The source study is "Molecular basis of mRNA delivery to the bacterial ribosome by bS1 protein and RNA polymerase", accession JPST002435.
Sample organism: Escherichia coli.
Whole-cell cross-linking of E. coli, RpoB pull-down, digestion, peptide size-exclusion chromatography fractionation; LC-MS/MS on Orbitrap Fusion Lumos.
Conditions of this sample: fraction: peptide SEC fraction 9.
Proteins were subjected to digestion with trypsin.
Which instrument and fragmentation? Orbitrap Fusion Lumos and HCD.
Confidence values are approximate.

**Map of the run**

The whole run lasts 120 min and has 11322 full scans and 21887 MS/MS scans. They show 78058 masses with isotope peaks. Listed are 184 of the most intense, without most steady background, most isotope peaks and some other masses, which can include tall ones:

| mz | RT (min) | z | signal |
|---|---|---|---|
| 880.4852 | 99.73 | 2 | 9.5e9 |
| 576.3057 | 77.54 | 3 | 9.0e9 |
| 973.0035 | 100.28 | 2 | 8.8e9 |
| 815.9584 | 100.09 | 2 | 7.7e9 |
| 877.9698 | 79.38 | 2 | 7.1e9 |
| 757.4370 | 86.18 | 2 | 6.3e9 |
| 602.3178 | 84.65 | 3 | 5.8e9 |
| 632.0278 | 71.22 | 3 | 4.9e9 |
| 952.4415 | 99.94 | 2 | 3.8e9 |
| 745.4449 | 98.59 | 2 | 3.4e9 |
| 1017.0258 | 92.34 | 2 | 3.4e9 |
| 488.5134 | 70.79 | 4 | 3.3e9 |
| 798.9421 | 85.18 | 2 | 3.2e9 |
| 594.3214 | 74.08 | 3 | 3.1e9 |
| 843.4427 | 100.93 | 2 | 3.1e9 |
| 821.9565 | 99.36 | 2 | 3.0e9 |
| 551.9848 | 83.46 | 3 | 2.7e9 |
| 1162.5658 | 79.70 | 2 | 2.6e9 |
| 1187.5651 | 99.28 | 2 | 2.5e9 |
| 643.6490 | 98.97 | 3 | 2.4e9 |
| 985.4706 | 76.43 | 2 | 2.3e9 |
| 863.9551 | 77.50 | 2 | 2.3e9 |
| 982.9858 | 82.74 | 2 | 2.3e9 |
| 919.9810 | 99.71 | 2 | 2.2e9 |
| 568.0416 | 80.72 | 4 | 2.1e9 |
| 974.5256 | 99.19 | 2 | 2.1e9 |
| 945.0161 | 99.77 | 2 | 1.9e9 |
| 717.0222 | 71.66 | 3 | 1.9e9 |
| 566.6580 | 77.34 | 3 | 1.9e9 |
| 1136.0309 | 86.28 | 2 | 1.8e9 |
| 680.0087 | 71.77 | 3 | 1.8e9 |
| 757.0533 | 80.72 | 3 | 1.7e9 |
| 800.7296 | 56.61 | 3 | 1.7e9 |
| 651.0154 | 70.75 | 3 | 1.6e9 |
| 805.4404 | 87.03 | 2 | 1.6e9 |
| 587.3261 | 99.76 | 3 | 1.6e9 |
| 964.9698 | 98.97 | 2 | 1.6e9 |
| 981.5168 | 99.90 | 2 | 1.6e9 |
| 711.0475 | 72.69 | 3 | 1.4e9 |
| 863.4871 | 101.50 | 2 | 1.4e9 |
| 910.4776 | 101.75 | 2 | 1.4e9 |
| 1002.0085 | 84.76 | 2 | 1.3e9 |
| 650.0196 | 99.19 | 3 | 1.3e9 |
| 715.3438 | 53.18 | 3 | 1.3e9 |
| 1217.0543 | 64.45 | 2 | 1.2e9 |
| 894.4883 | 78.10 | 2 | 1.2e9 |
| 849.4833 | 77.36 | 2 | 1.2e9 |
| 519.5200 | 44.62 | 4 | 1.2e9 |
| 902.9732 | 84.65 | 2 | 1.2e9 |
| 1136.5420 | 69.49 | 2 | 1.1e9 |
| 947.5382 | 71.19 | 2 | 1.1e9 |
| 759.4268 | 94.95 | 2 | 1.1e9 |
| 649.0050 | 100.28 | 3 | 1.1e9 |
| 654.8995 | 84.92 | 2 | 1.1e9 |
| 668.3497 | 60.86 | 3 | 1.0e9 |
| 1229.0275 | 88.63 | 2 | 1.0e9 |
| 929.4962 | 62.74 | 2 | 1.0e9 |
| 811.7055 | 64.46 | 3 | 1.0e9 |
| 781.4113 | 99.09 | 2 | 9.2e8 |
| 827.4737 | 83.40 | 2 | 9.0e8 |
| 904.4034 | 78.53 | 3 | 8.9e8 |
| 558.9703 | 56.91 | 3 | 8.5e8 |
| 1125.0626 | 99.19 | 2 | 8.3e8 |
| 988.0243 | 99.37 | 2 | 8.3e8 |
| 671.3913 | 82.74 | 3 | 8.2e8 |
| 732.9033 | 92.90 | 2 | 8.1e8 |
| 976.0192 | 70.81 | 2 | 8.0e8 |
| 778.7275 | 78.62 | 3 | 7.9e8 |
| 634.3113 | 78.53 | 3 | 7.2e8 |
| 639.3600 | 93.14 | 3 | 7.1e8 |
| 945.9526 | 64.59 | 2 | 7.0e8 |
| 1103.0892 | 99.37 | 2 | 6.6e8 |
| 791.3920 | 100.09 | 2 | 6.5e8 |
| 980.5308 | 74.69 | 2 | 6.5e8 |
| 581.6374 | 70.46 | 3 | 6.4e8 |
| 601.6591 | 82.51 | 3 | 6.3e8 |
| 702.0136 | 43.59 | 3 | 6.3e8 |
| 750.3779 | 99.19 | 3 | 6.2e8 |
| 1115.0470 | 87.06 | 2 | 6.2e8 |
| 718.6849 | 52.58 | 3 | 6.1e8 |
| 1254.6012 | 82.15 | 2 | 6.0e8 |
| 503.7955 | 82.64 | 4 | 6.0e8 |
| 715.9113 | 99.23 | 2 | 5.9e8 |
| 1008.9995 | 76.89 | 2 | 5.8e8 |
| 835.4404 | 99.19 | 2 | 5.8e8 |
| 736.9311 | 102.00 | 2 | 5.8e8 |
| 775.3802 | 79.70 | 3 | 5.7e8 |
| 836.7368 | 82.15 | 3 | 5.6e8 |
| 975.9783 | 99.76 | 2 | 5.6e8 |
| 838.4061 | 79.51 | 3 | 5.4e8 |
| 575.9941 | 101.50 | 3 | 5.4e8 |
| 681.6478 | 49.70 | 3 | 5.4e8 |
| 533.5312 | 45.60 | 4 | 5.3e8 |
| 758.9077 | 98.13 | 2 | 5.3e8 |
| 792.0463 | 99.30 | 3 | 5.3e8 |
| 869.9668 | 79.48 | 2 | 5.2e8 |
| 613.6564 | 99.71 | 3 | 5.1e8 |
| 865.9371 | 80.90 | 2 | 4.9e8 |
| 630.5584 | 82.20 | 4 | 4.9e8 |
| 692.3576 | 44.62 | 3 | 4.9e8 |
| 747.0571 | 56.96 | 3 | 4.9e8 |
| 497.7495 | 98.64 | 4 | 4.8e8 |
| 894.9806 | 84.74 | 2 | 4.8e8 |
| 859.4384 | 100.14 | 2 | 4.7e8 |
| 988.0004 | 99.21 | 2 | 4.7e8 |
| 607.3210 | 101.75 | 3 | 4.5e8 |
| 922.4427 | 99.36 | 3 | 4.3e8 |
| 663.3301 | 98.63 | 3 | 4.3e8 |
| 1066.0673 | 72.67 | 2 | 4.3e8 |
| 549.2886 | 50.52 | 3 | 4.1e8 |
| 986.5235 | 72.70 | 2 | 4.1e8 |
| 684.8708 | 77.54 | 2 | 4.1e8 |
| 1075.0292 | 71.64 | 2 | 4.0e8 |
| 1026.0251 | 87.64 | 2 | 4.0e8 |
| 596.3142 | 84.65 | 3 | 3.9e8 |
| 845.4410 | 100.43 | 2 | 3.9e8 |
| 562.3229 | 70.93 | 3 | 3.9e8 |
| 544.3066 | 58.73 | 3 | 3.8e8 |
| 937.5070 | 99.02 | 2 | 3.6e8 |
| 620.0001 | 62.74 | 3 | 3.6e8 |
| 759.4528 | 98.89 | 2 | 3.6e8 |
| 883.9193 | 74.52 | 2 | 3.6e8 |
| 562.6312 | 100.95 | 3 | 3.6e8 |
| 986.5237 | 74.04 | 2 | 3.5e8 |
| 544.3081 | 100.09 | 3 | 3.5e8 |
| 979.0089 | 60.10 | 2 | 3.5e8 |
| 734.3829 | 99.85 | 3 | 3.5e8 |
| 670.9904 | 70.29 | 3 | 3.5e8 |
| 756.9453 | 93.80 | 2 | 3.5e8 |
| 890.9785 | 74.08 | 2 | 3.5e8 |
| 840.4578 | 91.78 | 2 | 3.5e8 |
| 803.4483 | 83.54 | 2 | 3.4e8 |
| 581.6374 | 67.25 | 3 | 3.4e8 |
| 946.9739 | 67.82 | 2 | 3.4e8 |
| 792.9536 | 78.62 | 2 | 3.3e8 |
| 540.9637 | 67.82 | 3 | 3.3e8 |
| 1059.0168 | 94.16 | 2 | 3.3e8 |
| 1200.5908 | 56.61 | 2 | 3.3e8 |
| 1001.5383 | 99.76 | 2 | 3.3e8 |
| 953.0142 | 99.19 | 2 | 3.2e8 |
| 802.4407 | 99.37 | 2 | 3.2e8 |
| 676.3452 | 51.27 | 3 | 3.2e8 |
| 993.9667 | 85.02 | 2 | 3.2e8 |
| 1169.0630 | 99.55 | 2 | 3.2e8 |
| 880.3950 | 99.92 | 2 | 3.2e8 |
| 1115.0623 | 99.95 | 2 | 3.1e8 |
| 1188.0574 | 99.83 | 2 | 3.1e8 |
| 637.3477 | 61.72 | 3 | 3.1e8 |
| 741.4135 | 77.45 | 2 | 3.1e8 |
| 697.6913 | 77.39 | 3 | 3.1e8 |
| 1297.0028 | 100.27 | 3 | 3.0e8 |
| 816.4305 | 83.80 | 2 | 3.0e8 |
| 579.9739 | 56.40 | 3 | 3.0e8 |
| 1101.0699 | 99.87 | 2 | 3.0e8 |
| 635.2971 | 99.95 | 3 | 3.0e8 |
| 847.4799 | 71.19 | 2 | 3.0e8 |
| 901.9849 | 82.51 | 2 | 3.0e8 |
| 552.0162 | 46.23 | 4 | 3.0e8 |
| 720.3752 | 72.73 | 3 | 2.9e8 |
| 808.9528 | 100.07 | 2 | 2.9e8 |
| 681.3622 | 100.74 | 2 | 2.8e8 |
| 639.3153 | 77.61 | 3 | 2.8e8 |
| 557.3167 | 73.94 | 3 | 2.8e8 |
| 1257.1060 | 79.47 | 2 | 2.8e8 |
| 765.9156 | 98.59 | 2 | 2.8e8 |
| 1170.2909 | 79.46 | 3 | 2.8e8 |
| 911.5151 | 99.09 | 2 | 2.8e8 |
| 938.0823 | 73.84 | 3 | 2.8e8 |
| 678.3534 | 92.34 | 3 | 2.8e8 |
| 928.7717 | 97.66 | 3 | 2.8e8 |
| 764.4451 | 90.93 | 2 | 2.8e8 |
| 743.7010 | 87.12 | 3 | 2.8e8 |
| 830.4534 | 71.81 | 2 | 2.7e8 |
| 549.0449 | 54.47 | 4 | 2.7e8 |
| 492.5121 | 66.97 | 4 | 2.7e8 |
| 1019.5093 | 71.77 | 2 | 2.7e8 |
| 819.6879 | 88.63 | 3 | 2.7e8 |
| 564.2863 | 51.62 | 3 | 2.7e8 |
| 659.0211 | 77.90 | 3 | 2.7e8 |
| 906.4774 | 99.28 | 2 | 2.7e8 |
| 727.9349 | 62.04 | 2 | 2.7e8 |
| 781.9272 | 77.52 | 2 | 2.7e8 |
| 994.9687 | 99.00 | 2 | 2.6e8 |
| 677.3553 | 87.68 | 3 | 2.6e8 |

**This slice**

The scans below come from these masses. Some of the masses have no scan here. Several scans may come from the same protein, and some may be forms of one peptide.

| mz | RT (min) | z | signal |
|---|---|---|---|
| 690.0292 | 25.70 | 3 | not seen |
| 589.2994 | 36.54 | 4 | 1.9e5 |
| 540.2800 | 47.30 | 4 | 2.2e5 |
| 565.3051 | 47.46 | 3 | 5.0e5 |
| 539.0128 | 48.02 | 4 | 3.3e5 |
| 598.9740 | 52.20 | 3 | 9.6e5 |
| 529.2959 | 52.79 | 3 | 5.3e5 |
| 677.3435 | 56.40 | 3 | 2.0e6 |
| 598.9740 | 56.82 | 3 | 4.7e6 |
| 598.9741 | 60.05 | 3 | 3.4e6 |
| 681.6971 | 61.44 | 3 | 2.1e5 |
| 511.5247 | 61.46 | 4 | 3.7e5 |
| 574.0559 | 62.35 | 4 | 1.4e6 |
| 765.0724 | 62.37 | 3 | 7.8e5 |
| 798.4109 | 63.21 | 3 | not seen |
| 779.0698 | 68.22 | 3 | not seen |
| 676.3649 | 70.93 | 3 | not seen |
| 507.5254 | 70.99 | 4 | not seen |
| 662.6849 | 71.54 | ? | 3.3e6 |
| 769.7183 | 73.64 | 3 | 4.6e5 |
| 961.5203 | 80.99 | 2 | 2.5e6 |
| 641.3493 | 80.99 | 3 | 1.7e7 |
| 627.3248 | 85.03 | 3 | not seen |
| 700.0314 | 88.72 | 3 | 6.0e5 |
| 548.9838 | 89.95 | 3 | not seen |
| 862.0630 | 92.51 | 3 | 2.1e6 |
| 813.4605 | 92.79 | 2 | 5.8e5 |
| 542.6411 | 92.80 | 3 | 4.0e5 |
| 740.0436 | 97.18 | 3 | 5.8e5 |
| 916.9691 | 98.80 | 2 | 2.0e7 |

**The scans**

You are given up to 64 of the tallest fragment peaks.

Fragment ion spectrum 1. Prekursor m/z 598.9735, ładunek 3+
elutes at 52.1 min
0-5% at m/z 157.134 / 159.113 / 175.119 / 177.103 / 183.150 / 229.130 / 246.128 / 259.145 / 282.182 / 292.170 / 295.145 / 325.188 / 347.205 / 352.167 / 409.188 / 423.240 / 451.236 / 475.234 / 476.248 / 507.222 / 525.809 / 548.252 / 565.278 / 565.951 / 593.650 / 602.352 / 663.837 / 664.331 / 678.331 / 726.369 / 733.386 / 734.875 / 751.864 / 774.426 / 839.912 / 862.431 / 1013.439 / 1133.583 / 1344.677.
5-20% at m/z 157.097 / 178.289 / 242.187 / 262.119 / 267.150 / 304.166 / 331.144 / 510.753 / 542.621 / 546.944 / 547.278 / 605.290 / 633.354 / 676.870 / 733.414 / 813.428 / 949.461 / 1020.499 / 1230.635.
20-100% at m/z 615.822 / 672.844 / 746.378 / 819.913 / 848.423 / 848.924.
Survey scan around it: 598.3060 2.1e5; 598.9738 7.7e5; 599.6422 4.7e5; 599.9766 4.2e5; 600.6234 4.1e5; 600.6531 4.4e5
What it could be: {"VGFFNPIASEKEE[+14.0157]GTR": "80%"}
Peaks accounted for: y1 = 175.12, y4 = 476.25, y5 = 605.29, y6 = 733.39, y7 = 862.43, y8 = 949.46, y8^2+ = 475.23, y9 = 1020.50, y9^2+ = 510.75, y10 = 1133.58, y11 = 1230.64, y11^2+ = 615.82, y12 = 1344.68, y12^2+ = 672.84, y13^2+ = 746.38, y14^2+ = 819.91, y14^3+ = 546.94, y15^2+ = 848.42, y15^3+ = 565.95, b2 = 157.10, b3 = 304.17, b4 = 451.24, b5 = 565.28, y12-H2O^2+ = 663.84, y12-NH3^2+ = 664.33, y15-NH3^2+ = 839.91, b5-NH3 = 548.25, b14-NH3^2+ = 751.86, a4 = 423.24, internal-FN = 262.12, internal-FF-CO = 267.15, internal-PIA = 282.18, internal-FF = 295.15, internal-NPI = 325.19, internal-GFF = 352.17, internal-FFN = 409.19, y14^3+ iso1 = 547.28, y15^2+ iso1 = 848.92

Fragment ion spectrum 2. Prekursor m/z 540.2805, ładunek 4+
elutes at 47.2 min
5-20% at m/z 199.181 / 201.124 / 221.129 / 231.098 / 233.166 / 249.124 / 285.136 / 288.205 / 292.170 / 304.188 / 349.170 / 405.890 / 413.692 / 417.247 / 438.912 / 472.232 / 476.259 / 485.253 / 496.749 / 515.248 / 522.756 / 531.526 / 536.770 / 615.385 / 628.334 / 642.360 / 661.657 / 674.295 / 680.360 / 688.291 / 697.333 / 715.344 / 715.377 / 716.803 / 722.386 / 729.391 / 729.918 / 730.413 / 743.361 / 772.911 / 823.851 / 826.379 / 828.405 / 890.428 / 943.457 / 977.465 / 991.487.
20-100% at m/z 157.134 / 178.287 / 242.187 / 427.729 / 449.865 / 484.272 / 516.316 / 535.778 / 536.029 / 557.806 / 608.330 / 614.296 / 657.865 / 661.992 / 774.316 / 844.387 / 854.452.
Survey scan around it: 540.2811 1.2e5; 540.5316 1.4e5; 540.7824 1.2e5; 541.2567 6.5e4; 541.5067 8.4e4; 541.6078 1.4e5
What it could be: {"HFTVETEVTFLPTHTDRK": "99%"}
Peaks accounted for: y7 = 854.45, y7^2+ = 427.73, y8^2+ = 484.27, y9^2+ = 557.81, y10^2+ = 608.33, y10^3+ = 405.89, y11^2+ = 657.87, y11^3+ = 438.91, y12^2+ = 722.39, y13^2+ = 772.91, b2 = 285.14, b4 = 485.25, b5 = 614.30, b6 = 715.34, b7 = 844.39, b8 = 943.46, b8^2+ = 472.23, b9^2+ = 522.76, b6-H2O = 697.33, b6-H2O^2+ = 349.17, b7-H2O = 826.38, b7-H2O^2+ = 413.69, parent-H2O^4+ = 535.78, parent-NH3^4+ = 536.03, internal-TV = 201.12, internal-FT-CO = 221.13, internal-ET = 231.10, internal-FT = 249.12

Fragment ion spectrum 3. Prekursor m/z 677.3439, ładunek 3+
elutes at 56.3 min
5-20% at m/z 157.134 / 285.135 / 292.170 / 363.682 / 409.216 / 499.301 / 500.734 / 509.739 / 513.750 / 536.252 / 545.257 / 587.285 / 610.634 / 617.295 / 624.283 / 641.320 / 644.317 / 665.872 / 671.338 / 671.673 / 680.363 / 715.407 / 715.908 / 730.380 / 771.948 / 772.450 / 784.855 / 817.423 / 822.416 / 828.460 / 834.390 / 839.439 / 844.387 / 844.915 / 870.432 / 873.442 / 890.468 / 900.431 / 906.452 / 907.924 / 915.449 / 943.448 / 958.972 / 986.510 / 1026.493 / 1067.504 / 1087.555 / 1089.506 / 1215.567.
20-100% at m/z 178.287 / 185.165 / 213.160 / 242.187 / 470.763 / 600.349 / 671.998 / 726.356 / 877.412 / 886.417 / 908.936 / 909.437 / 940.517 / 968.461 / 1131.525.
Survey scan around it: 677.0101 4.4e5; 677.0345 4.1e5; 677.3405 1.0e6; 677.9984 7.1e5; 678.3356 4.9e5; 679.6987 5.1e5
Compared with scan 2, the neutral mass is about 128.08 Da lighter. Shared peaks include that scan's b2, b7 and b8. Shifted by that mass, divided by the ion's charge: that scan's y7 to 726.36 (y6 here), y7^2+ to 363.68 (y6^2+ here).
What it could be: {"HFTVETEVTFLPTHTDR": "85%"}
Peaks accounted for: y6 = 726.36, y6^2+ = 363.68, y7 = 839.44, y8 = 986.51, y9 = 1087.56, y15^2+ = 873.44, b2 = 285.14, b7 = 844.39, b8 = 943.45, y7-NH3 = 822.42, b9-H2O = 1026.49, b9-H2O^2+ = 513.75, b10-H2O^2+ = 587.29, parent-H2O^3+ = 671.34, parent-H2O^3+ iso1 = 671.67
Probable second peptide in the scan: LVEYHQM[+15.9949]TAPLIGYYSK (3+, m/z 677.01): b2 = 213.16, y5 = 617.30, y6 = 730.38, y8 = 940.52, b9 = 1089.51

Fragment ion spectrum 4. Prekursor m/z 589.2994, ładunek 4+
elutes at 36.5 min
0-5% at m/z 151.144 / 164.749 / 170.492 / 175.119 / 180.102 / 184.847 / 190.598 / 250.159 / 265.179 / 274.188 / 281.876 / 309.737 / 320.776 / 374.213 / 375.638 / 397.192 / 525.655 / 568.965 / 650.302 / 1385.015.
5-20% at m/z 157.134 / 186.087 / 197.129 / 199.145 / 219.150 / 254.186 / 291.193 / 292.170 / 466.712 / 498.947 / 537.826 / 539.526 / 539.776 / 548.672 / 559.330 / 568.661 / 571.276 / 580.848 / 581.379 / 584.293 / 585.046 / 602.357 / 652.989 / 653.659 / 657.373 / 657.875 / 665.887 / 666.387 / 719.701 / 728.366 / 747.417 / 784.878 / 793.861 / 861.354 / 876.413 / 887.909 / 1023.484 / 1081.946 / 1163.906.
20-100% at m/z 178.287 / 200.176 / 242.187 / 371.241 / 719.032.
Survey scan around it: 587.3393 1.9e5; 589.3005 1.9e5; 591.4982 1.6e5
What it could be: {"AQHYTEMYQQHLDKPIPVR": "90%"}
Peaks accounted for: y1 = 175.12, y2 = 274.19, y3 = 371.24, y5 = 581.38, y5^2+ = 291.19, y9^2+ = 537.83, y11^2+ = 665.89, y12^2+ = 747.42, y17^3+ = 719.03, y17^4+ = 539.53, b7 = 861.35, y11-NH3^2+ = 657.37, parent-NH3^4+ = 585.05, y17^4+ iso1 = 539.78, y11-NH3^2+ iso1 = 657.88, y11^2+ iso1 = 666.39

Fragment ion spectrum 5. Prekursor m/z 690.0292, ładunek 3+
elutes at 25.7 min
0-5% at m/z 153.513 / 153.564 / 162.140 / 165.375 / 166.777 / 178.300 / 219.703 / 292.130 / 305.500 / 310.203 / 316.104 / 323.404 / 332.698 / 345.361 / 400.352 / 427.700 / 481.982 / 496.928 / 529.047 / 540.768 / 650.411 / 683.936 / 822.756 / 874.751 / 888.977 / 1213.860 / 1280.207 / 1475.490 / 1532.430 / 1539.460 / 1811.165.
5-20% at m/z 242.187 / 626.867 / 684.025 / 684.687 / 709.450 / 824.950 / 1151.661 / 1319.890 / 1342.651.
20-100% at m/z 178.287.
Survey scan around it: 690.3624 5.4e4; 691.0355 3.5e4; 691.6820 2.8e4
What it could be: {"YQQHGMAPLTQE[+14.0157]QKPVAK": "30%", "YQQHGMAPLTQEQK[+14.0157]PVAK": "5%"}
Peaks accounted for, taking the likeliest candidate: y11^2+ = 626.87, y15^2+ = 824.95, y16^2+ = 888.98, b2 = 292.13, parent-H2O^3+ = 684.03

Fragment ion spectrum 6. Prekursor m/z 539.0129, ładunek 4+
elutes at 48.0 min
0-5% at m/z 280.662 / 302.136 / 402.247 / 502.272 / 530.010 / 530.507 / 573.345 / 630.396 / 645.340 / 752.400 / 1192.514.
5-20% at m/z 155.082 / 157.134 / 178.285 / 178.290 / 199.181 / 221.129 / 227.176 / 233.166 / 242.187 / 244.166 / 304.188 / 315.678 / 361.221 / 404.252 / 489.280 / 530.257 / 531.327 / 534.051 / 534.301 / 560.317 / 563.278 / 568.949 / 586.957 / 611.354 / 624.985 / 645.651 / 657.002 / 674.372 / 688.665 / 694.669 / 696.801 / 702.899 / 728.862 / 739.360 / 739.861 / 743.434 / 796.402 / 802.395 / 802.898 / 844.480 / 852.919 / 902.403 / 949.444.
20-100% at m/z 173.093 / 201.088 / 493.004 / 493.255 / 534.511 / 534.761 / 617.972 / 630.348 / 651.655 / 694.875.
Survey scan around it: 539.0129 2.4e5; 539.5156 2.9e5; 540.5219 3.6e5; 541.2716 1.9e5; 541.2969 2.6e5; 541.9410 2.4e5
What it could be: unidentified

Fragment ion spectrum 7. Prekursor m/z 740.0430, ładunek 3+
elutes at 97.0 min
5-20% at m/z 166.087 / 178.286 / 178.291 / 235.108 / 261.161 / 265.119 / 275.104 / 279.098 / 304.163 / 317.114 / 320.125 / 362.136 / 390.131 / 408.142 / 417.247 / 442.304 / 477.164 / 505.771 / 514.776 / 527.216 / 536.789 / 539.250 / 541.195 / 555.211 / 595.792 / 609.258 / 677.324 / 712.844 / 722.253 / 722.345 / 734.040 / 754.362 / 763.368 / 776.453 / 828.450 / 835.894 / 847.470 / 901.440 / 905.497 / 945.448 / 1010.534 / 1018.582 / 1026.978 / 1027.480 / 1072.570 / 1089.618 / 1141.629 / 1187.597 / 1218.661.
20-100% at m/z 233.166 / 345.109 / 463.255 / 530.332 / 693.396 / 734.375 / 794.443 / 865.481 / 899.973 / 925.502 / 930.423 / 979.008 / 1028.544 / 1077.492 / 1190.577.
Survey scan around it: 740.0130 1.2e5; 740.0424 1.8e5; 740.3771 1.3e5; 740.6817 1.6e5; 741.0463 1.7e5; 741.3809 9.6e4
What it could be: {"KDPPFDTEFIYATYILER": "99%"}
Peaks accounted for: y2 = 304.16, y3 = 417.25, y4 = 530.33, y5 = 693.40, y6 = 794.44, y7 = 865.48, y8 = 1028.54, y8^2+ = 514.78, y9 = 1141.63, b8 = 930.42, b9 = 1077.49, b9^2+ = 539.25, b10 = 1190.58, b10^2+ = 595.79, b11^2+ = 677.32, b12^2+ = 712.84, b13^2+ = 763.37, b15^2+ = 901.44, y7-H2O = 847.47, y8-H2O = 1010.53, y8-H2O^2+ = 505.77, b13-H2O^2+ = 754.36, b14-H2O^2+ = 835.89, parent-H2O^3+ = 734.04, parent-NH3^3+ = 734.38, internal-FI-CO = 233.17, internal-YA = 235.11, internal-FI = 261.16, internal-TY = 265.12

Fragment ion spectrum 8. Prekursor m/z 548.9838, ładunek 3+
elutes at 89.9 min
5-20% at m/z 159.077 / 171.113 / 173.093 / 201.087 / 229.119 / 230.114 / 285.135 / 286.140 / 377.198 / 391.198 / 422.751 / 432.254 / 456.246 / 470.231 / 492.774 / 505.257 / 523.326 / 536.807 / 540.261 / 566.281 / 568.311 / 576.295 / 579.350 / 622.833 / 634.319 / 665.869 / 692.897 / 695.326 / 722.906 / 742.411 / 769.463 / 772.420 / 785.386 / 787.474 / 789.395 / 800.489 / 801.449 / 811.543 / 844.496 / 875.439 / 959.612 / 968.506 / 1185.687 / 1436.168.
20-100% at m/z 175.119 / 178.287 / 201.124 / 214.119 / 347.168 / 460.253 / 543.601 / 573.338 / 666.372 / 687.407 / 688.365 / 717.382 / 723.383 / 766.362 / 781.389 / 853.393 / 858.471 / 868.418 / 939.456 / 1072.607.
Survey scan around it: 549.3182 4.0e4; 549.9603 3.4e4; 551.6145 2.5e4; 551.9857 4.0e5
What it could be: {"EKGLIFVGLDIIGDR": "99%"}
Peaks accounted for: y1 = 175.12, y3 = 347.17, y4 = 460.25, y5 = 573.34, y6 = 688.37, y7 = 801.45, y8 = 858.47, b7 = 787.47, b8 = 844.50, b8^2+ = 422.75, b10 = 1072.61, b10^2+ = 536.81, b11 = 1185.69, b5-H2O = 523.33, b7-H2O = 769.46, internal-GLD = 286.14

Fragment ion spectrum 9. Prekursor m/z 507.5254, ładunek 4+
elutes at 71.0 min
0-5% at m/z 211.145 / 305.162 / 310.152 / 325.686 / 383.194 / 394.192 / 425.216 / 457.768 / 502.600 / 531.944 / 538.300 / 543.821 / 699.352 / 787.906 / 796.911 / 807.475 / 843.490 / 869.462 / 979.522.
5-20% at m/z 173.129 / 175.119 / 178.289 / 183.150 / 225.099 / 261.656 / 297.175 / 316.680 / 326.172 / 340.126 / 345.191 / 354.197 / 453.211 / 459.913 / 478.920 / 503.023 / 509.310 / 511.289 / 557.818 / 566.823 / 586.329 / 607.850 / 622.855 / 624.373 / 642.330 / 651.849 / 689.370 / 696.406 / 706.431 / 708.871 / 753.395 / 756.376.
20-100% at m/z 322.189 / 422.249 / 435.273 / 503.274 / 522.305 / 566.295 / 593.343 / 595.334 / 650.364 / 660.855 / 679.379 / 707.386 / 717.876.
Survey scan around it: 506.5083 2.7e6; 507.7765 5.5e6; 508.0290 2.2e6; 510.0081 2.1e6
What it could be: {"HSDIILKPLDGMGGASIFR": "99%"}
Peaks accounted for: y1 = 175.12, y2 = 322.19, y3 = 435.27, y4 = 522.31, y4^2+ = 261.66, y5 = 593.34, y5^2+ = 297.18, y6 = 650.36, y6^2+ = 325.69, y7 = 707.39, y7^2+ = 354.20, b2 = 225.10, b3 = 340.13, b4 = 453.21, b5 = 566.30, b6 = 679.38, b7 = 807.48, b9^2+ = 509.31, b10^2+ = 566.82, b11^2+ = 595.33, b12^2+ = 660.86, b13^2+ = 689.37, b13^3+ = 459.91, b14^2+ = 717.88, b14^3+ = 478.92, b15^2+ = 753.40, b15^3+ = 502.60, b16^2+ = 796.91, y2-NH3 = 305.16, y6-H2O^2+ = 316.68, y7-H2O^2+ = 345.19, b10-H2O^2+ = 557.82, b11-H2O^2+ = 586.33, b12-H2O^2+ = 651.85, b14-H2O^2+ = 708.87, b16-H2O^2+ = 787.91, a4 = 425.22, a5 = 538.30, parent-H2O^4+ = 503.02, parent-NH3^4+ = 503.27, internal-PL-CO = 183.15, internal-PL = 211.15, internal-PLD = 326.17, internal-PLDG = 383.19

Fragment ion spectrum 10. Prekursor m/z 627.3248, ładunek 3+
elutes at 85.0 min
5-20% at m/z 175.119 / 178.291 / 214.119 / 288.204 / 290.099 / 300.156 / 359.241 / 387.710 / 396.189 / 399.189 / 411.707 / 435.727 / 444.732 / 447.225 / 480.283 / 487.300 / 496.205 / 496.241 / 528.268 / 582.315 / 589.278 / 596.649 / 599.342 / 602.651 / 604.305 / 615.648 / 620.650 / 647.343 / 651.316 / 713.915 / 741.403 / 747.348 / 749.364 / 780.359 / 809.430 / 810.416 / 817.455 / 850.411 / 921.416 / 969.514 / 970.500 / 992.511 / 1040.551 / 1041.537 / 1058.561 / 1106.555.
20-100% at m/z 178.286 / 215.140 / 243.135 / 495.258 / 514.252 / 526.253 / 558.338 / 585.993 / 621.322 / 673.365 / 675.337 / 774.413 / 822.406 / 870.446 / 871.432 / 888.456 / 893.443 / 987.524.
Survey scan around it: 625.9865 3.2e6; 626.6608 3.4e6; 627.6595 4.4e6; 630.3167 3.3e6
What it could be: {"IEGVEFFAVNTDAQALR": "99%"}
Peaks accounted for: y1 = 175.12, y2 = 288.20, y3 = 359.24, y4 = 487.30, y5 = 558.34, y6 = 673.37, y7 = 774.41, y7^2+ = 387.71, y8 = 888.46, y8^2+ = 444.73, y9 = 987.52, y10 = 1058.56, b2 = 243.14, b3 = 300.16, b5 = 528.27, b6 = 675.34, b7 = 822.41, b8 = 893.44, b9 = 992.51, b10 = 1106.56, y8-H2O = 870.45, y8-NH3 = 871.43, y8-H2O^2+ = 435.73, y9-H2O = 969.51, y9-NH3 = 970.50, y10-H2O = 1040.55, y10-NH3 = 1041.54, y15-H2O^2+ = 810.42, a2 = 215.14, a6 = 647.34, parent-H2O^3+ = 621.32, internal-VN = 214.12

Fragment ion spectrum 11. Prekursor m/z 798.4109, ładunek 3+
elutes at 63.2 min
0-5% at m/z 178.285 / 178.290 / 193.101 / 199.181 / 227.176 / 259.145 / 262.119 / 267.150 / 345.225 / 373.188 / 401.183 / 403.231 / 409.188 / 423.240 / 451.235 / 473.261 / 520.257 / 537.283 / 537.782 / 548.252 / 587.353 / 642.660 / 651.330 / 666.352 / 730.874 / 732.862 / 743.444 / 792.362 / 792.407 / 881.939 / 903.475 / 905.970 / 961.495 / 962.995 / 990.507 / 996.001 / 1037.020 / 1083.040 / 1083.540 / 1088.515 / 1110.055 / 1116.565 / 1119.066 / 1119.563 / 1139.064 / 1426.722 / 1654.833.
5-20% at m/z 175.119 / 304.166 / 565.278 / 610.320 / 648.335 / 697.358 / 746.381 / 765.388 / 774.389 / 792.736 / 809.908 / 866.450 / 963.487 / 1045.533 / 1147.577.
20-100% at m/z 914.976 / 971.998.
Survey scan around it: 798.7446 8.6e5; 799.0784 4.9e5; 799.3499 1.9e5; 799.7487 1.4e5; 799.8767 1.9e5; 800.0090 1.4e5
What it could be: {"VGFFNPIASEKEEGTRLDLDR": "99%"}
Peaks accounted for: y1 = 175.12, y3 = 403.23, y8^2+ = 473.26, y9^2+ = 537.78, y11^2+ = 666.35, y12^2+ = 730.87, y13^2+ = 774.39, y14^2+ = 809.91, y15^2+ = 866.45, y16^2+ = 914.98, y17^2+ = 972.00, y18^2+ = 1045.53, y18^3+ = 697.36, y19^2+ = 1119.07, y19^3+ = 746.38, y20^2+ = 1147.58, b3 = 304.17, b4 = 451.24, b5 = 565.28, b16^2+ = 881.94, b18^2+ = 996.00, b20^2+ = 1110.06, y13-H2O^2+ = 765.39, y16-H2O^2+ = 905.97, y17-H2O^2+ = 963.00, y17-NH3^2+ = 963.49, y18-NH3^2+ = 1037.02, y20-NH3^2+ = 1139.06, b5-NH3 = 548.25, b12-H2O^2+ = 651.33, a4 = 423.24, a5 = 537.28, parent-H2O^3+ = 792.41, parent-NH3^3+ = 792.74, internal-FN = 262.12, internal-FFN = 409.19, y19^2+ iso1 = 1119.56

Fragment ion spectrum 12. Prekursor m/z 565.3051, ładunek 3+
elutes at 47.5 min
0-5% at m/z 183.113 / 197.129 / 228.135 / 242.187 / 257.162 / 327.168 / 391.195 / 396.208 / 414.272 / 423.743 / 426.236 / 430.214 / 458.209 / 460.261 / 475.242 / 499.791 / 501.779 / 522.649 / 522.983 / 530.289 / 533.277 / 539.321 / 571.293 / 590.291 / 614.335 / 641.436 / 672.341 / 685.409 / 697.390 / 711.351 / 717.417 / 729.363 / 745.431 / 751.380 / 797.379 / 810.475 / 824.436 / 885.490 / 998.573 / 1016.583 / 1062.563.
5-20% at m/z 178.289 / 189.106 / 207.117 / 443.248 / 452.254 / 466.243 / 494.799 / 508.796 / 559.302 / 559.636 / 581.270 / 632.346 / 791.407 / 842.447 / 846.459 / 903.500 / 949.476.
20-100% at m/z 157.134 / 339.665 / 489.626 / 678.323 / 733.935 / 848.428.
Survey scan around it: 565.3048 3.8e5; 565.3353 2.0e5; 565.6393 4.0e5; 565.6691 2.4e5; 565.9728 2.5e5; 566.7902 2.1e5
What it could be: unidentified

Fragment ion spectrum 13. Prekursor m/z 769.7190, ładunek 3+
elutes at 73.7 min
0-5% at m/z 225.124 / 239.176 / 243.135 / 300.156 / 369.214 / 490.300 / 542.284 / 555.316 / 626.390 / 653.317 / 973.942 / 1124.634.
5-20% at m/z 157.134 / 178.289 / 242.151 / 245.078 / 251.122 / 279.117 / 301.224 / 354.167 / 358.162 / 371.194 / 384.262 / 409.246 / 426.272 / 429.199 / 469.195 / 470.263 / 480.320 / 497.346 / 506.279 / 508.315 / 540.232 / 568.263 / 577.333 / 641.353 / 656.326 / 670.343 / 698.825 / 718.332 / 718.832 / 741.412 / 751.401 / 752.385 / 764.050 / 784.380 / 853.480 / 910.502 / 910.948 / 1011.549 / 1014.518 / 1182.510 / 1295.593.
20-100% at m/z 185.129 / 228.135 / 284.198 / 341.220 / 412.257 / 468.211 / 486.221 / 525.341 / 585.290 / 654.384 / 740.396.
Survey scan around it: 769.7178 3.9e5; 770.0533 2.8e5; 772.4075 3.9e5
What it could be: {"MFYTMVHNSAITGIYSTTLR at M+1": "90%"}
Peaks accounted for: y4 = 490.30, y5 = 577.33, y6 = 740.40, y7 = 853.48, y8 = 910.50, y9 = 1011.55, y9^2+ = 506.28, y10 = 1124.63, y18^2+ = 1014.52, b2 = 279.12, b10 = 1182.51, b11 = 1295.59, b12^2+ = 698.83, b13-H2O^2+ = 718.33, a2 = 251.12, b13-H2O^2+ iso1 = 718.83

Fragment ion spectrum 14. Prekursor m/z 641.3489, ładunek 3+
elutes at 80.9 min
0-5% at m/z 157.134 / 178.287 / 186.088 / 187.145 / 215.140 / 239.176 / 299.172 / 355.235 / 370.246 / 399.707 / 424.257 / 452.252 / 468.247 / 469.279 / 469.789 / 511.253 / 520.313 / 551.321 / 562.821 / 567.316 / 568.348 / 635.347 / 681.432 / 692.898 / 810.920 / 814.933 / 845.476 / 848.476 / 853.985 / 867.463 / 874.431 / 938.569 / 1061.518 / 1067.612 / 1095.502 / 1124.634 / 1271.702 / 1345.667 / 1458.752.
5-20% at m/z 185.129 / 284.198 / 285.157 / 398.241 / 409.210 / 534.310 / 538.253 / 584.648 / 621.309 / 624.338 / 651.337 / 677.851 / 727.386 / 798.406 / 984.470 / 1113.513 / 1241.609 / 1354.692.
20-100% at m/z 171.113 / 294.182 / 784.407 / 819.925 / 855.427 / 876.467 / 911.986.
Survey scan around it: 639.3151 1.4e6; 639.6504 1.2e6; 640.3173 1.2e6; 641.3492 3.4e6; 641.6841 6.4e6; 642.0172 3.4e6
What it could be: {"VAIANVLKEEGFIEDFK": "99%"}
Peaks accounted for: y2 = 294.18, y3 = 409.21, y4 = 538.25, y5 = 651.34, y6 = 798.41, y6^2+ = 399.71, y7 = 855.43, y8 = 984.47, y9 = 1113.51, y10 = 1241.61, y10^2+ = 621.31, y11 = 1354.69, y11^2+ = 677.85, y12^2+ = 727.39, y13^2+ = 784.41, y14^2+ = 819.93, y15^2+ = 876.47, y15^3+ = 584.65, y16^2+ = 911.99, b2 = 171.11, b3 = 284.20, b4 = 355.24, b5 = 469.28, b6 = 568.35, b7 = 681.43, b9 = 938.57, b9^2+ = 469.79, b10 = 1067.61, b10^2+ = 534.31, b11 = 1124.63, b11^2+ = 562.82, b12 = 1271.70, b13^2+ = 692.90, b15^2+ = 814.93, y9-H2O = 1095.50, y14-H2O^2+ = 810.92, y15-H2O^2+ = 867.46, b5-NH3 = 452.25, b6-NH3 = 551.32, parent-H2O^3+ = 635.35, internal-AI-CO = 157.13, internal-AI = 185.13, internal-AN = 186.09, internal-ANV = 285.16, internal-IAN = 299.17, internal-IANV = 398.24

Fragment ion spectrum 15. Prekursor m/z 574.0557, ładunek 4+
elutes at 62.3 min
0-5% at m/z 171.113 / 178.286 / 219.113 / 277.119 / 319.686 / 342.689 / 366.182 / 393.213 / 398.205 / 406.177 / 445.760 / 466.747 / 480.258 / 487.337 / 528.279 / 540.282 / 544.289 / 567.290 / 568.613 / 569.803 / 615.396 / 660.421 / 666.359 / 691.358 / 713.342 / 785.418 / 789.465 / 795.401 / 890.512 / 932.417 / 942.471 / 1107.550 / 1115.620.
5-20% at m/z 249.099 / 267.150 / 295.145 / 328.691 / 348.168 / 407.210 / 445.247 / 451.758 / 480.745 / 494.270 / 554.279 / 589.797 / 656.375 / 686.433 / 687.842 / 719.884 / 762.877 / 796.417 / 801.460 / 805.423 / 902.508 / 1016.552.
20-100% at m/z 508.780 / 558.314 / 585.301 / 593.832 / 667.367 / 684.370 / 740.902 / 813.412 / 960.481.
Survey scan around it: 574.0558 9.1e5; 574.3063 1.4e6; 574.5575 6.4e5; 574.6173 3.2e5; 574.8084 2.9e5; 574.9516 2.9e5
What it could be: {"ERIEGVEFFAVNTDAQALRK": "99%"}
Peaks accounted for: y4 = 487.34, y5 = 615.40, y6 = 686.43, y7 = 801.46, y8 = 902.51, y8^2+ = 451.76, y9 = 1016.55, y9^2+ = 508.78, y10 = 1115.62, y10^2+ = 558.31, y11^2+ = 593.83, y12^2+ = 667.37, y12^3+ = 445.25, y13^2+ = 740.90, y13^3+ = 494.27, y14^2+ = 805.42, b4 = 528.28, b5 = 585.30, b6 = 684.37, b6^2+ = 342.69, b7 = 813.41, b7^2+ = 407.21, b8 = 960.48, b8^2+ = 480.75, b9 = 1107.55, b9^2+ = 554.28, b10^2+ = 589.80, y14-H2O^2+ = 796.42, b5-H2O = 567.29, b6-H2O = 666.36, b7-H2O = 795.40, b7-H2O^2+ = 398.21, b8-H2O = 942.47, b12-NH3^2+ = 687.84, a6 = 656.38, a7 = 785.42, parent-NH3^4+ = 569.80, internal-AV = 171.11, internal-FA = 219.11, internal-FF-CO = 267.15, internal-EF = 277.12, internal-FF = 295.15, internal-FFA = 366.18

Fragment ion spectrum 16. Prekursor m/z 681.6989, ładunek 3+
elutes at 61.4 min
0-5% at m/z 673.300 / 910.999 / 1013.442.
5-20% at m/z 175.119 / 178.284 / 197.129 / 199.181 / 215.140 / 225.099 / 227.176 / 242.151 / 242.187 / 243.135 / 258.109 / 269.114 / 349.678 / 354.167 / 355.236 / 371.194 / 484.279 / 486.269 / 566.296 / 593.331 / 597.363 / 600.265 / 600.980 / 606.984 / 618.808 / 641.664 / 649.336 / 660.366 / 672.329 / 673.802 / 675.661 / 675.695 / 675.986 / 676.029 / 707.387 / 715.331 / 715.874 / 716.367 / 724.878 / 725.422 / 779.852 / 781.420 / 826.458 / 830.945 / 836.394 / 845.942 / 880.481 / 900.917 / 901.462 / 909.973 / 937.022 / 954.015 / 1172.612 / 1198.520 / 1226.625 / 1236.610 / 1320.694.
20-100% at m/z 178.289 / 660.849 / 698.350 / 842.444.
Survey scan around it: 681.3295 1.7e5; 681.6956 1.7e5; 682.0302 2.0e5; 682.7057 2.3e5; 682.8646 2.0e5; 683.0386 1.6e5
Against scan 9, the neutral mass is about 16.00 Da heavier. Recurring here: scan 9's b2, b5, y1 and y7.
What it could be: {"HSDIILKPLDGM[+15.9949]GGASIFR": "90%"}
Peaks accounted for: y1 = 175.12, y7 = 707.39, y12 = 1236.61, y12^2+ = 618.81, b2 = 225.10, b5 = 566.30, y12-CH4SO = 1172.61, parent-CH4SO^3+ = 660.37, parent-H2O^3+ = 675.70, parent-NH3^3+ = 676.03

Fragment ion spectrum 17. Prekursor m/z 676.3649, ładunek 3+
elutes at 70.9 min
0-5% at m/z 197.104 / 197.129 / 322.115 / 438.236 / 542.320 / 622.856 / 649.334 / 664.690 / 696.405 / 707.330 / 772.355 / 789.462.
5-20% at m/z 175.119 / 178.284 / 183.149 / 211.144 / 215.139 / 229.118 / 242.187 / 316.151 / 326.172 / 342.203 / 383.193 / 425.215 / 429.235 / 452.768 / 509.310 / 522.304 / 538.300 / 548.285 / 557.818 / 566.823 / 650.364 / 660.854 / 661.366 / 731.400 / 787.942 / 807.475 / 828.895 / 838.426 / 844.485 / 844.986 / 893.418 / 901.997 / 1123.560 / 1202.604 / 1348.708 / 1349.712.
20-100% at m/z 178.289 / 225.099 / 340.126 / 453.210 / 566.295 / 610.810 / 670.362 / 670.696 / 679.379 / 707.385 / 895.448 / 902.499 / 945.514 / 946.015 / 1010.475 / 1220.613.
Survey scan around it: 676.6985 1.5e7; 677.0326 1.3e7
Same neutral mass as scan 9, at another charge and at about the same time. Shared peaks include that scan's b7, b9^2+, b10^2+, b12^2+, y1, y4, y6 and y7.
What it could be: {"HSDIILKPLDGMGGASIFR": "99%"}
Peaks accounted for: y1 = 175.12, y4 = 522.30, y6 = 650.36, y7 = 707.39, y8 = 838.43, y9 = 895.45, y10 = 1010.48, y11 = 1123.56, y12 = 1220.61, y12^2+ = 610.81, y13 = 1348.71, y14^2+ = 731.40, y15^2+ = 787.94, y16^2+ = 844.49, y17^2+ = 902.00, y18^2+ = 945.51, b2 = 225.10, b3 = 340.13, b4 = 453.21, b5 = 566.30, b6 = 679.38, b7 = 807.48, b8^2+ = 452.77, b9^2+ = 509.31, b10^2+ = 566.82, b12^2+ = 660.85, y12-H2O = 1202.60, b3-H2O = 322.12, b5-H2O = 548.29, b6-H2O = 661.37, b7-H2O = 789.46, b10-H2O^2+ = 557.82, a2 = 197.10, a4 = 425.22, a5 = 538.30, parent-H2O^3+ = 670.36, internal-PL-CO = 183.15, internal-PL = 211.14, internal-DI = 229.12, internal-LK = 242.19, internal-SDI = 316.15, internal-PLD = 326.17, internal-DII = 342.20, internal-PLDG = 383.19, internal-SDII = 429.24, parent-H2O^3+ iso1 = 670.70, y16^2+ iso1 = 844.99, y17^2+ iso1 = 902.50, y18^2+ iso1 = 946.02, y13 iso1 = 1349.71

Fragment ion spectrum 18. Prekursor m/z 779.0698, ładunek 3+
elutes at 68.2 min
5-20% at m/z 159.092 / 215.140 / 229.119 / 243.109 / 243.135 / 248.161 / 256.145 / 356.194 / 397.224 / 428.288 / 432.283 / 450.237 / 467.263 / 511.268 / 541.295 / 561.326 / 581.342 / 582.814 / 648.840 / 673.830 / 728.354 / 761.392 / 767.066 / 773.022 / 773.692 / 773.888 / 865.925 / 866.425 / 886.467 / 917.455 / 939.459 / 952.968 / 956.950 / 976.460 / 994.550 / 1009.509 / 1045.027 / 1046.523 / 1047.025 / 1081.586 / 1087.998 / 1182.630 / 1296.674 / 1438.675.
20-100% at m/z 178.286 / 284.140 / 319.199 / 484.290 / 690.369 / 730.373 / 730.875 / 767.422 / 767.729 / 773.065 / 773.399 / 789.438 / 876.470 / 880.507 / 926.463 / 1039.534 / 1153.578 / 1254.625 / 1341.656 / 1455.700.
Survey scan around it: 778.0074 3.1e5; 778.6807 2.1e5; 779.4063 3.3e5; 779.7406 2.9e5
What it could be: {"KNQIPWINSTNYSVEEIATK": "99%"}
Peaks accounted for: y2 = 248.16, y3 = 319.20, y4 = 432.28, y5 = 561.33, y6 = 690.37, y7 = 789.44, y8 = 876.47, y9 = 1039.53, y10 = 1153.58, y11 = 1254.63, y12 = 1341.66, y13 = 1455.70, y13^2+ = 728.35, y16^2+ = 926.46, y18^2+ = 1047.03, b4 = 484.29, b5 = 581.34, b6 = 767.42, b7 = 880.51, b8 = 994.55, b9 = 1081.59, b9^2+ = 541.30, b10 = 1182.63, b11 = 1296.67, b11^2+ = 648.84, b12^2+ = 730.37, b13^2+ = 773.89, y9-H2O^2+ = 511.27, y13-NH3 = 1438.68, y16-H2O^2+ = 917.46, b4-NH3 = 467.26, b10-H2O^2+ = 582.81, parent-H2O^3+ = 773.07, parent-NH3^3+ = 773.40, internal-EI-CO = 215.14, internal-VE = 229.12, internal-NQ = 243.11, internal-EI = 243.14, internal-PW-CO = 256.15, internal-PW = 284.14, internal-NQI = 356.19, internal-IPW = 397.22, immonium W = 159.09, b12^2+ iso1 = 730.88

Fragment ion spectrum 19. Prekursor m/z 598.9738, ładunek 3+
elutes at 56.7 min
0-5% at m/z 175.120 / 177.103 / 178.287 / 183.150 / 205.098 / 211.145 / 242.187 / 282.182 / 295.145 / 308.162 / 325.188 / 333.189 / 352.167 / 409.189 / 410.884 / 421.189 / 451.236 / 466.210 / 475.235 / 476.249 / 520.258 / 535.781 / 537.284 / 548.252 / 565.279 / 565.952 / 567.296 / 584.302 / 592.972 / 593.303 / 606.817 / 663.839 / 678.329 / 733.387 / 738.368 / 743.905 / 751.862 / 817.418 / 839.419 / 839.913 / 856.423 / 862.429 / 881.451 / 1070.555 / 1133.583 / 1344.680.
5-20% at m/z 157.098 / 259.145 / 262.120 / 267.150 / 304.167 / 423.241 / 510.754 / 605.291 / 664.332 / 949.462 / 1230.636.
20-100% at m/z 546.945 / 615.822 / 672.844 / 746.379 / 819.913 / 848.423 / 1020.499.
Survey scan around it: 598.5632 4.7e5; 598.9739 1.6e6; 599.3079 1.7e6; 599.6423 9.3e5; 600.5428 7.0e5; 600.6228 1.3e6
Against scan 11, this peptide measures about 598.31 Da lighter. Shared peaks include that scan's b3, b4, b5 and y1. Shifted by that mass, divided by the ion's charge: that scan's y13^2+ to 475.24 (y8^2+ here), y14^2+ to 510.75 (y9^2+ here), y15^2+ to 567.30 (y10^2+ here), y16^2+ to 615.82 (y11^2+ here), y17^2+ to 672.84 (y12^2+ here).
What it could be: {"VGFFNPIASEKEE[+14.0157]GTR": "85%"}
Peaks accounted for: y1 = 175.12, y3 = 333.19, y4 = 476.25, y5 = 605.29, y6 = 733.39, y7 = 862.43, y8 = 949.46, y8^2+ = 475.24, y9 = 1020.50, y9^2+ = 510.75, y10 = 1133.58, y10^2+ = 567.30, y11 = 1230.64, y11^2+ = 615.82, y12 = 1344.68, y12^2+ = 672.84, y13^2+ = 746.38, y14^2+ = 819.91, y14^3+ = 546.95, y15^2+ = 848.42, y15^3+ = 565.95, b2 = 157.10, b3 = 304.17, b4 = 451.24, b5 = 565.28, y11-H2O^2+ = 606.82, y12-H2O^2+ = 663.84, y12-NH3^2+ = 664.33, y15-H2O^2+ = 839.42, y15-NH3^2+ = 839.91, b5-NH3 = 548.25, b14-NH3^2+ = 751.86, a4 = 423.24, a5 = 537.28, parent-H2O^3+ = 592.97, parent-NH3^3+ = 593.30, internal-GF-CO = 177.10, internal-PI-CO = 183.15, internal-GF = 205.10, internal-PI = 211.15, internal-FN = 262.12, internal-FF-CO = 267.15, internal-PIA = 282.18, internal-FF = 295.15, internal-NPI = 325.19, internal-GFF = 352.17, internal-FFN = 409.19, internal-GFFN = 466.21

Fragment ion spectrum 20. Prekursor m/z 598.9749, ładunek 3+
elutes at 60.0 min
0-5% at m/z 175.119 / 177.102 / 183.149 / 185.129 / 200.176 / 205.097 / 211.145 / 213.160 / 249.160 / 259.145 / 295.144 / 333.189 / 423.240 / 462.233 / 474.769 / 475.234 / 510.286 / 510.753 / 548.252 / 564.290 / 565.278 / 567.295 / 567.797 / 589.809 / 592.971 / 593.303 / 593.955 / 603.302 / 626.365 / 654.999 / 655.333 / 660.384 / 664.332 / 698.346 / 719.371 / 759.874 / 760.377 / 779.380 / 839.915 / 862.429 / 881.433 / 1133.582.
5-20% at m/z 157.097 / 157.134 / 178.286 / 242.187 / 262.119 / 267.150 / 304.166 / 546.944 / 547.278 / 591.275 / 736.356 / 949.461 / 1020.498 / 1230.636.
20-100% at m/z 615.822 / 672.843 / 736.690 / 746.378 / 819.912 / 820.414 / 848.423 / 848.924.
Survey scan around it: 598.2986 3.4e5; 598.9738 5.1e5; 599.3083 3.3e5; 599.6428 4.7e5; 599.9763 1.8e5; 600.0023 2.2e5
The same precursor as scan 19, but 3 min later. A modification may sit on another residue here, which would move the fragments between the two sites. Shared peaks include that scan's y10^2+, y11, y11^2+, y12^2+, y13^2+, y14^2+, y14^3+ and y15^2+.
What it could be: {"VGFFNPIASE[+14.0157]KEEGTR": "90%"}
Peaks accounted for: y1 = 175.12, y3 = 333.19, y4 = 462.23, y5 = 591.28, y6 = 719.37, y7 = 862.43, y8 = 949.46, y8^2+ = 475.23, y9 = 1020.50, y9^2+ = 510.75, y10 = 1133.58, y10^2+ = 567.30, y11 = 1230.64, y11^2+ = 615.82, y12^2+ = 672.84, y13^2+ = 746.38, y14^2+ = 819.91, y14^3+ = 546.94, y15^2+ = 848.42, b2 = 157.10, b3 = 304.17, b5 = 565.28, b14^2+ = 760.38, y12-NH3^2+ = 664.33, y15-NH3^2+ = 839.92, b5-NH3 = 548.25, parent-H2O^3+ = 592.97, parent-NH3^3+ = 593.30, internal-IA-CO = 157.13, internal-GF-CO = 177.10, internal-PI-CO = 183.15, internal-IA = 185.13, internal-GF = 205.10, internal-PI = 211.15, internal-FN = 262.12, internal-FF-CO = 267.15, internal-FF = 295.14, y14^3+ iso1 = 547.28, y10^2+ iso1 = 567.80, y14^2+ iso1 = 820.41, y15^2+ iso1 = 848.92

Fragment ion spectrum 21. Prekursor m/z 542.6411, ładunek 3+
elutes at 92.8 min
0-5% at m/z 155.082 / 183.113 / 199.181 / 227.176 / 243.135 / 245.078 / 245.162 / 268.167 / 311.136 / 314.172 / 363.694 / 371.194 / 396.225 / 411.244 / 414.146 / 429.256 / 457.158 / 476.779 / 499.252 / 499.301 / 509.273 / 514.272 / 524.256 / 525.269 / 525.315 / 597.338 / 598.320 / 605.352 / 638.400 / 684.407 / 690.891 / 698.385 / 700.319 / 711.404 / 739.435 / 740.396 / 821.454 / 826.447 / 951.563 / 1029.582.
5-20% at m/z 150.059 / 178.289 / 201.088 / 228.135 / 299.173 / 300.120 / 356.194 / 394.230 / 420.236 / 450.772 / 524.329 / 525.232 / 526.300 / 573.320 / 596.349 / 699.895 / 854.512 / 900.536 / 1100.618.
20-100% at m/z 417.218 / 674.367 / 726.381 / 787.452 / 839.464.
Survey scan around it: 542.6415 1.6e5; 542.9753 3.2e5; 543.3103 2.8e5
What it could be: {"GAVQGIAELITRPGLM": "99%"}
Peaks accounted for: y1 = 150.06, y4 = 417.22, y5 = 573.32, y6 = 674.37, y7 = 787.45, y7^2+ = 394.23, y8 = 900.54, y8^2+ = 450.77, y9 = 1029.58, y10 = 1100.62, y13^2+ = 699.90, b3 = 228.14, b4 = 356.19, b6 = 526.30, b7 = 597.34, b8 = 726.38, b9 = 839.46, b12^2+ = 605.35, y13-H2O^2+ = 690.89, b6-NH3 = 509.27, b9-H2O = 821.45, b12-H2O^2+ = 596.35, a8 = 698.39, internal-PG = 155.08, internal-LI-CO = 199.18, internal-AE = 201.09, internal-LI = 227.18, internal-EL = 243.14, internal-PGL = 268.17, internal-AVQ = 299.17, internal-IAE = 314.17, internal-GIAE = 371.19

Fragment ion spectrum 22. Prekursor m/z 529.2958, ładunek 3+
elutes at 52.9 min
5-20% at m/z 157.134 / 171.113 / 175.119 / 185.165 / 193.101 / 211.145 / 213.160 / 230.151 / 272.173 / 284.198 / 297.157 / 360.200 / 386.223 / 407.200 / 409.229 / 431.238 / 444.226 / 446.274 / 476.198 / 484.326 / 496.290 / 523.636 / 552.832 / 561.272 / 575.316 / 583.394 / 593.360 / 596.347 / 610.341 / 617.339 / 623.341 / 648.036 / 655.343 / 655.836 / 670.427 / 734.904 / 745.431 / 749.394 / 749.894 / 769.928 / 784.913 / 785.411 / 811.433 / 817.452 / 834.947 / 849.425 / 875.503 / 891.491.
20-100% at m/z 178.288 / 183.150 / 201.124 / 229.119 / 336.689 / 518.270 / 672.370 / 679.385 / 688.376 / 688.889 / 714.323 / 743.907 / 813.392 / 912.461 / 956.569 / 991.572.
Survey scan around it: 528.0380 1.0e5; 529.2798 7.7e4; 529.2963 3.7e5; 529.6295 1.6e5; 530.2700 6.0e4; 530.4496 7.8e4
What it could be: {"VEGDTKPE[+14.0157]LELTLK": "20%", "VEGDTKPELE[+14.0157]LTLK": "20%"}
Peaks accounted for, taking the likeliest candidate: y8 = 956.57, y10^2+ = 593.36, y12^2+ = 679.39, y13^2+ = 743.91, b2 = 229.12, y13-H2O^2+ = 734.90, a2 = 201.12

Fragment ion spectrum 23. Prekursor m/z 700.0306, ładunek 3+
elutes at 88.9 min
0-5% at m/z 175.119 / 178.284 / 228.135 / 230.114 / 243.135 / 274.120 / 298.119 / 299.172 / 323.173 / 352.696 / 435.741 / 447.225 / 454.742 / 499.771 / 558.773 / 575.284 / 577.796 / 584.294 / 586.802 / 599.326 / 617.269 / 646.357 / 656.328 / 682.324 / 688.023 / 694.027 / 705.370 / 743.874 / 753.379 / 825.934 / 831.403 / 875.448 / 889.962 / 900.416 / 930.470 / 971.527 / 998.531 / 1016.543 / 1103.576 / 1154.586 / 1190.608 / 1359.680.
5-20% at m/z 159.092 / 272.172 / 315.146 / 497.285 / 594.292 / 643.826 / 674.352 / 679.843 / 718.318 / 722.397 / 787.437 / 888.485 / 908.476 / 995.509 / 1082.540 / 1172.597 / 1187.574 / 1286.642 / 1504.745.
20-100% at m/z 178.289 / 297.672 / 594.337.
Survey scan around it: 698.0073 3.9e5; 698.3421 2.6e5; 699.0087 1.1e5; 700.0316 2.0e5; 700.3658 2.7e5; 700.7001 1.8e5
What it could be: {"FGLEQVLTQSSWQPPQPR": "99%"}
Peaks accounted for: y1 = 175.12, y2 = 272.17, y4 = 497.29, y5 = 594.34, y5^2+ = 297.67, y6 = 722.40, y7 = 908.48, y7^2+ = 454.74, y8 = 995.51, y9 = 1082.54, y11^2+ = 656.33, b4 = 447.23, b5 = 575.28, b6 = 674.35, b7 = 787.44, b8 = 888.49, b9 = 1016.54, b10 = 1103.58, b11 = 1190.61, b13 = 1504.75, y6-NH3 = 705.37, b9-H2O = 998.53, b11-H2O = 1172.60, a6 = 646.36, parent-H2O^3+ = 694.03, internal-QV = 228.14, internal-TQ = 230.11, internal-LE = 243.14, internal-SW = 274.12, internal-WQ = 315.15, internal-QPP = 323.17, immonium W = 159.09

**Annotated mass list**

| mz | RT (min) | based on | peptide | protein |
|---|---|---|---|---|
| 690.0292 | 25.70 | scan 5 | YQQHGMAPLTQE[+14.0157]QKPVAK (only a guess) | ftsZ, if the peptide is right |
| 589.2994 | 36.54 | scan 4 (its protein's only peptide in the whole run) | AQHYTEMYQQHLDKPIPVR | ybiW (rests on one peptide) |
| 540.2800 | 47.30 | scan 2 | HFTVETEVTFLPTHTDRK | glnD |
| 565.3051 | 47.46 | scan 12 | no label | - |
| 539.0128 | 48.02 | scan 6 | no label | - |
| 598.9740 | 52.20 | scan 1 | VGFFNPIASEKEE[+14.0157]GTR (uncertain) | rpsP, if the peptide is right |
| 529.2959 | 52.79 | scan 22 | VEGDTKPE[+14.0157]LELTLK (only a guess) | rpsH, if the peptide is right |
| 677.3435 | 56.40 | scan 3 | HFTVETEVTFLPTHTDR | glnD |
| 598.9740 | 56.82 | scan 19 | VGFFNPIASEKEE[+14.0157]GTR | rpsP |
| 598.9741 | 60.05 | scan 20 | VGFFNPIASE[+14.0157]KEEGTR | rpsP |
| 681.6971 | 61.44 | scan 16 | HSDIILKPLDGM[+15.9949]GGASIFR | gshB |
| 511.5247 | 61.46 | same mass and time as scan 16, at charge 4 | HSDIILKPLDGM[+15.9949]GGASIFR | gshB |
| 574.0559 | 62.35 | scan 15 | ERIEGVEFFAVNTDAQALRK | ftsZ |
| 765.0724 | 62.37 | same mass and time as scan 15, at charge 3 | ERIEGVEFFAVNTDAQALRK | ftsZ |
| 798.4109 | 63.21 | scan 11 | VGFFNPIASEKEEGTRLDLDR | rpsP |
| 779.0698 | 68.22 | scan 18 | KNQIPWINSTNYSVEEIATK | ppsR |
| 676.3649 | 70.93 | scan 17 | HSDIILKPLDGMGGASIFR | gshB |
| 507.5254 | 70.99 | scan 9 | HSDIILKPLDGMGGASIFR | gshB |
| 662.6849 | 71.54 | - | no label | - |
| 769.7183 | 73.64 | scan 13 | MFYTMVHNSAITGIYSTTLR at M+1 | glnD |
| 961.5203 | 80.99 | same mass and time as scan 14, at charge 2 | VAIANVLKEEGFIEDFK | rpsH |
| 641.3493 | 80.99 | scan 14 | VAIANVLKEEGFIEDFK | rpsH |
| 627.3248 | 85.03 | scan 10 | IEGVEFFAVNTDAQALR | ftsZ |
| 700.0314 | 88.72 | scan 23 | FGLEQVLTQSSWQPPQPR | glnD |
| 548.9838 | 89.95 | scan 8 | EKGLIFVGLDIIGDR | gshB |
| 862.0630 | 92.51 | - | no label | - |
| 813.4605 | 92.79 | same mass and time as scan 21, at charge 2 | GAVQGIAELITRPGLM | ftsZ |
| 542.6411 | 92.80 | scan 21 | GAVQGIAELITRPGLM | ftsZ |
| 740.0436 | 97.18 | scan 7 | KDPPFDTEFIYATYILER | gshB |
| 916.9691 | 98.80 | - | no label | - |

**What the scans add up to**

- Scans 2, 3, 13 and 23: 4 peptides of Bifunctional uridylyltransferase/uridylyl-removing enzyme (glnD, P27249). These scans cover residues 379-398, 772-789 and 797-814 of its 890 residues.
- Scans 7, 8, 9, 16 and 17: 3 peptides of Glutathione synthetase (gshB, P58578). These scans cover residues 87-104, 154-172 and 264-278 of its 315 residues.
- Scans 10, 15 and 21: 3 peptides of Cell division protein FtsZ (ftsZ, P0A9A8). These scans cover residues 32-51 and 191-206 of its 383 residues. Scan 5 may belong here too.
- Scans 11, 19 and 20: 2 peptides of Small ribosomal subunit protein bS16 (rpsP, P0A7T5). These scans cover residues 36-56 of its 82 residues. Scan 1 may belong here too.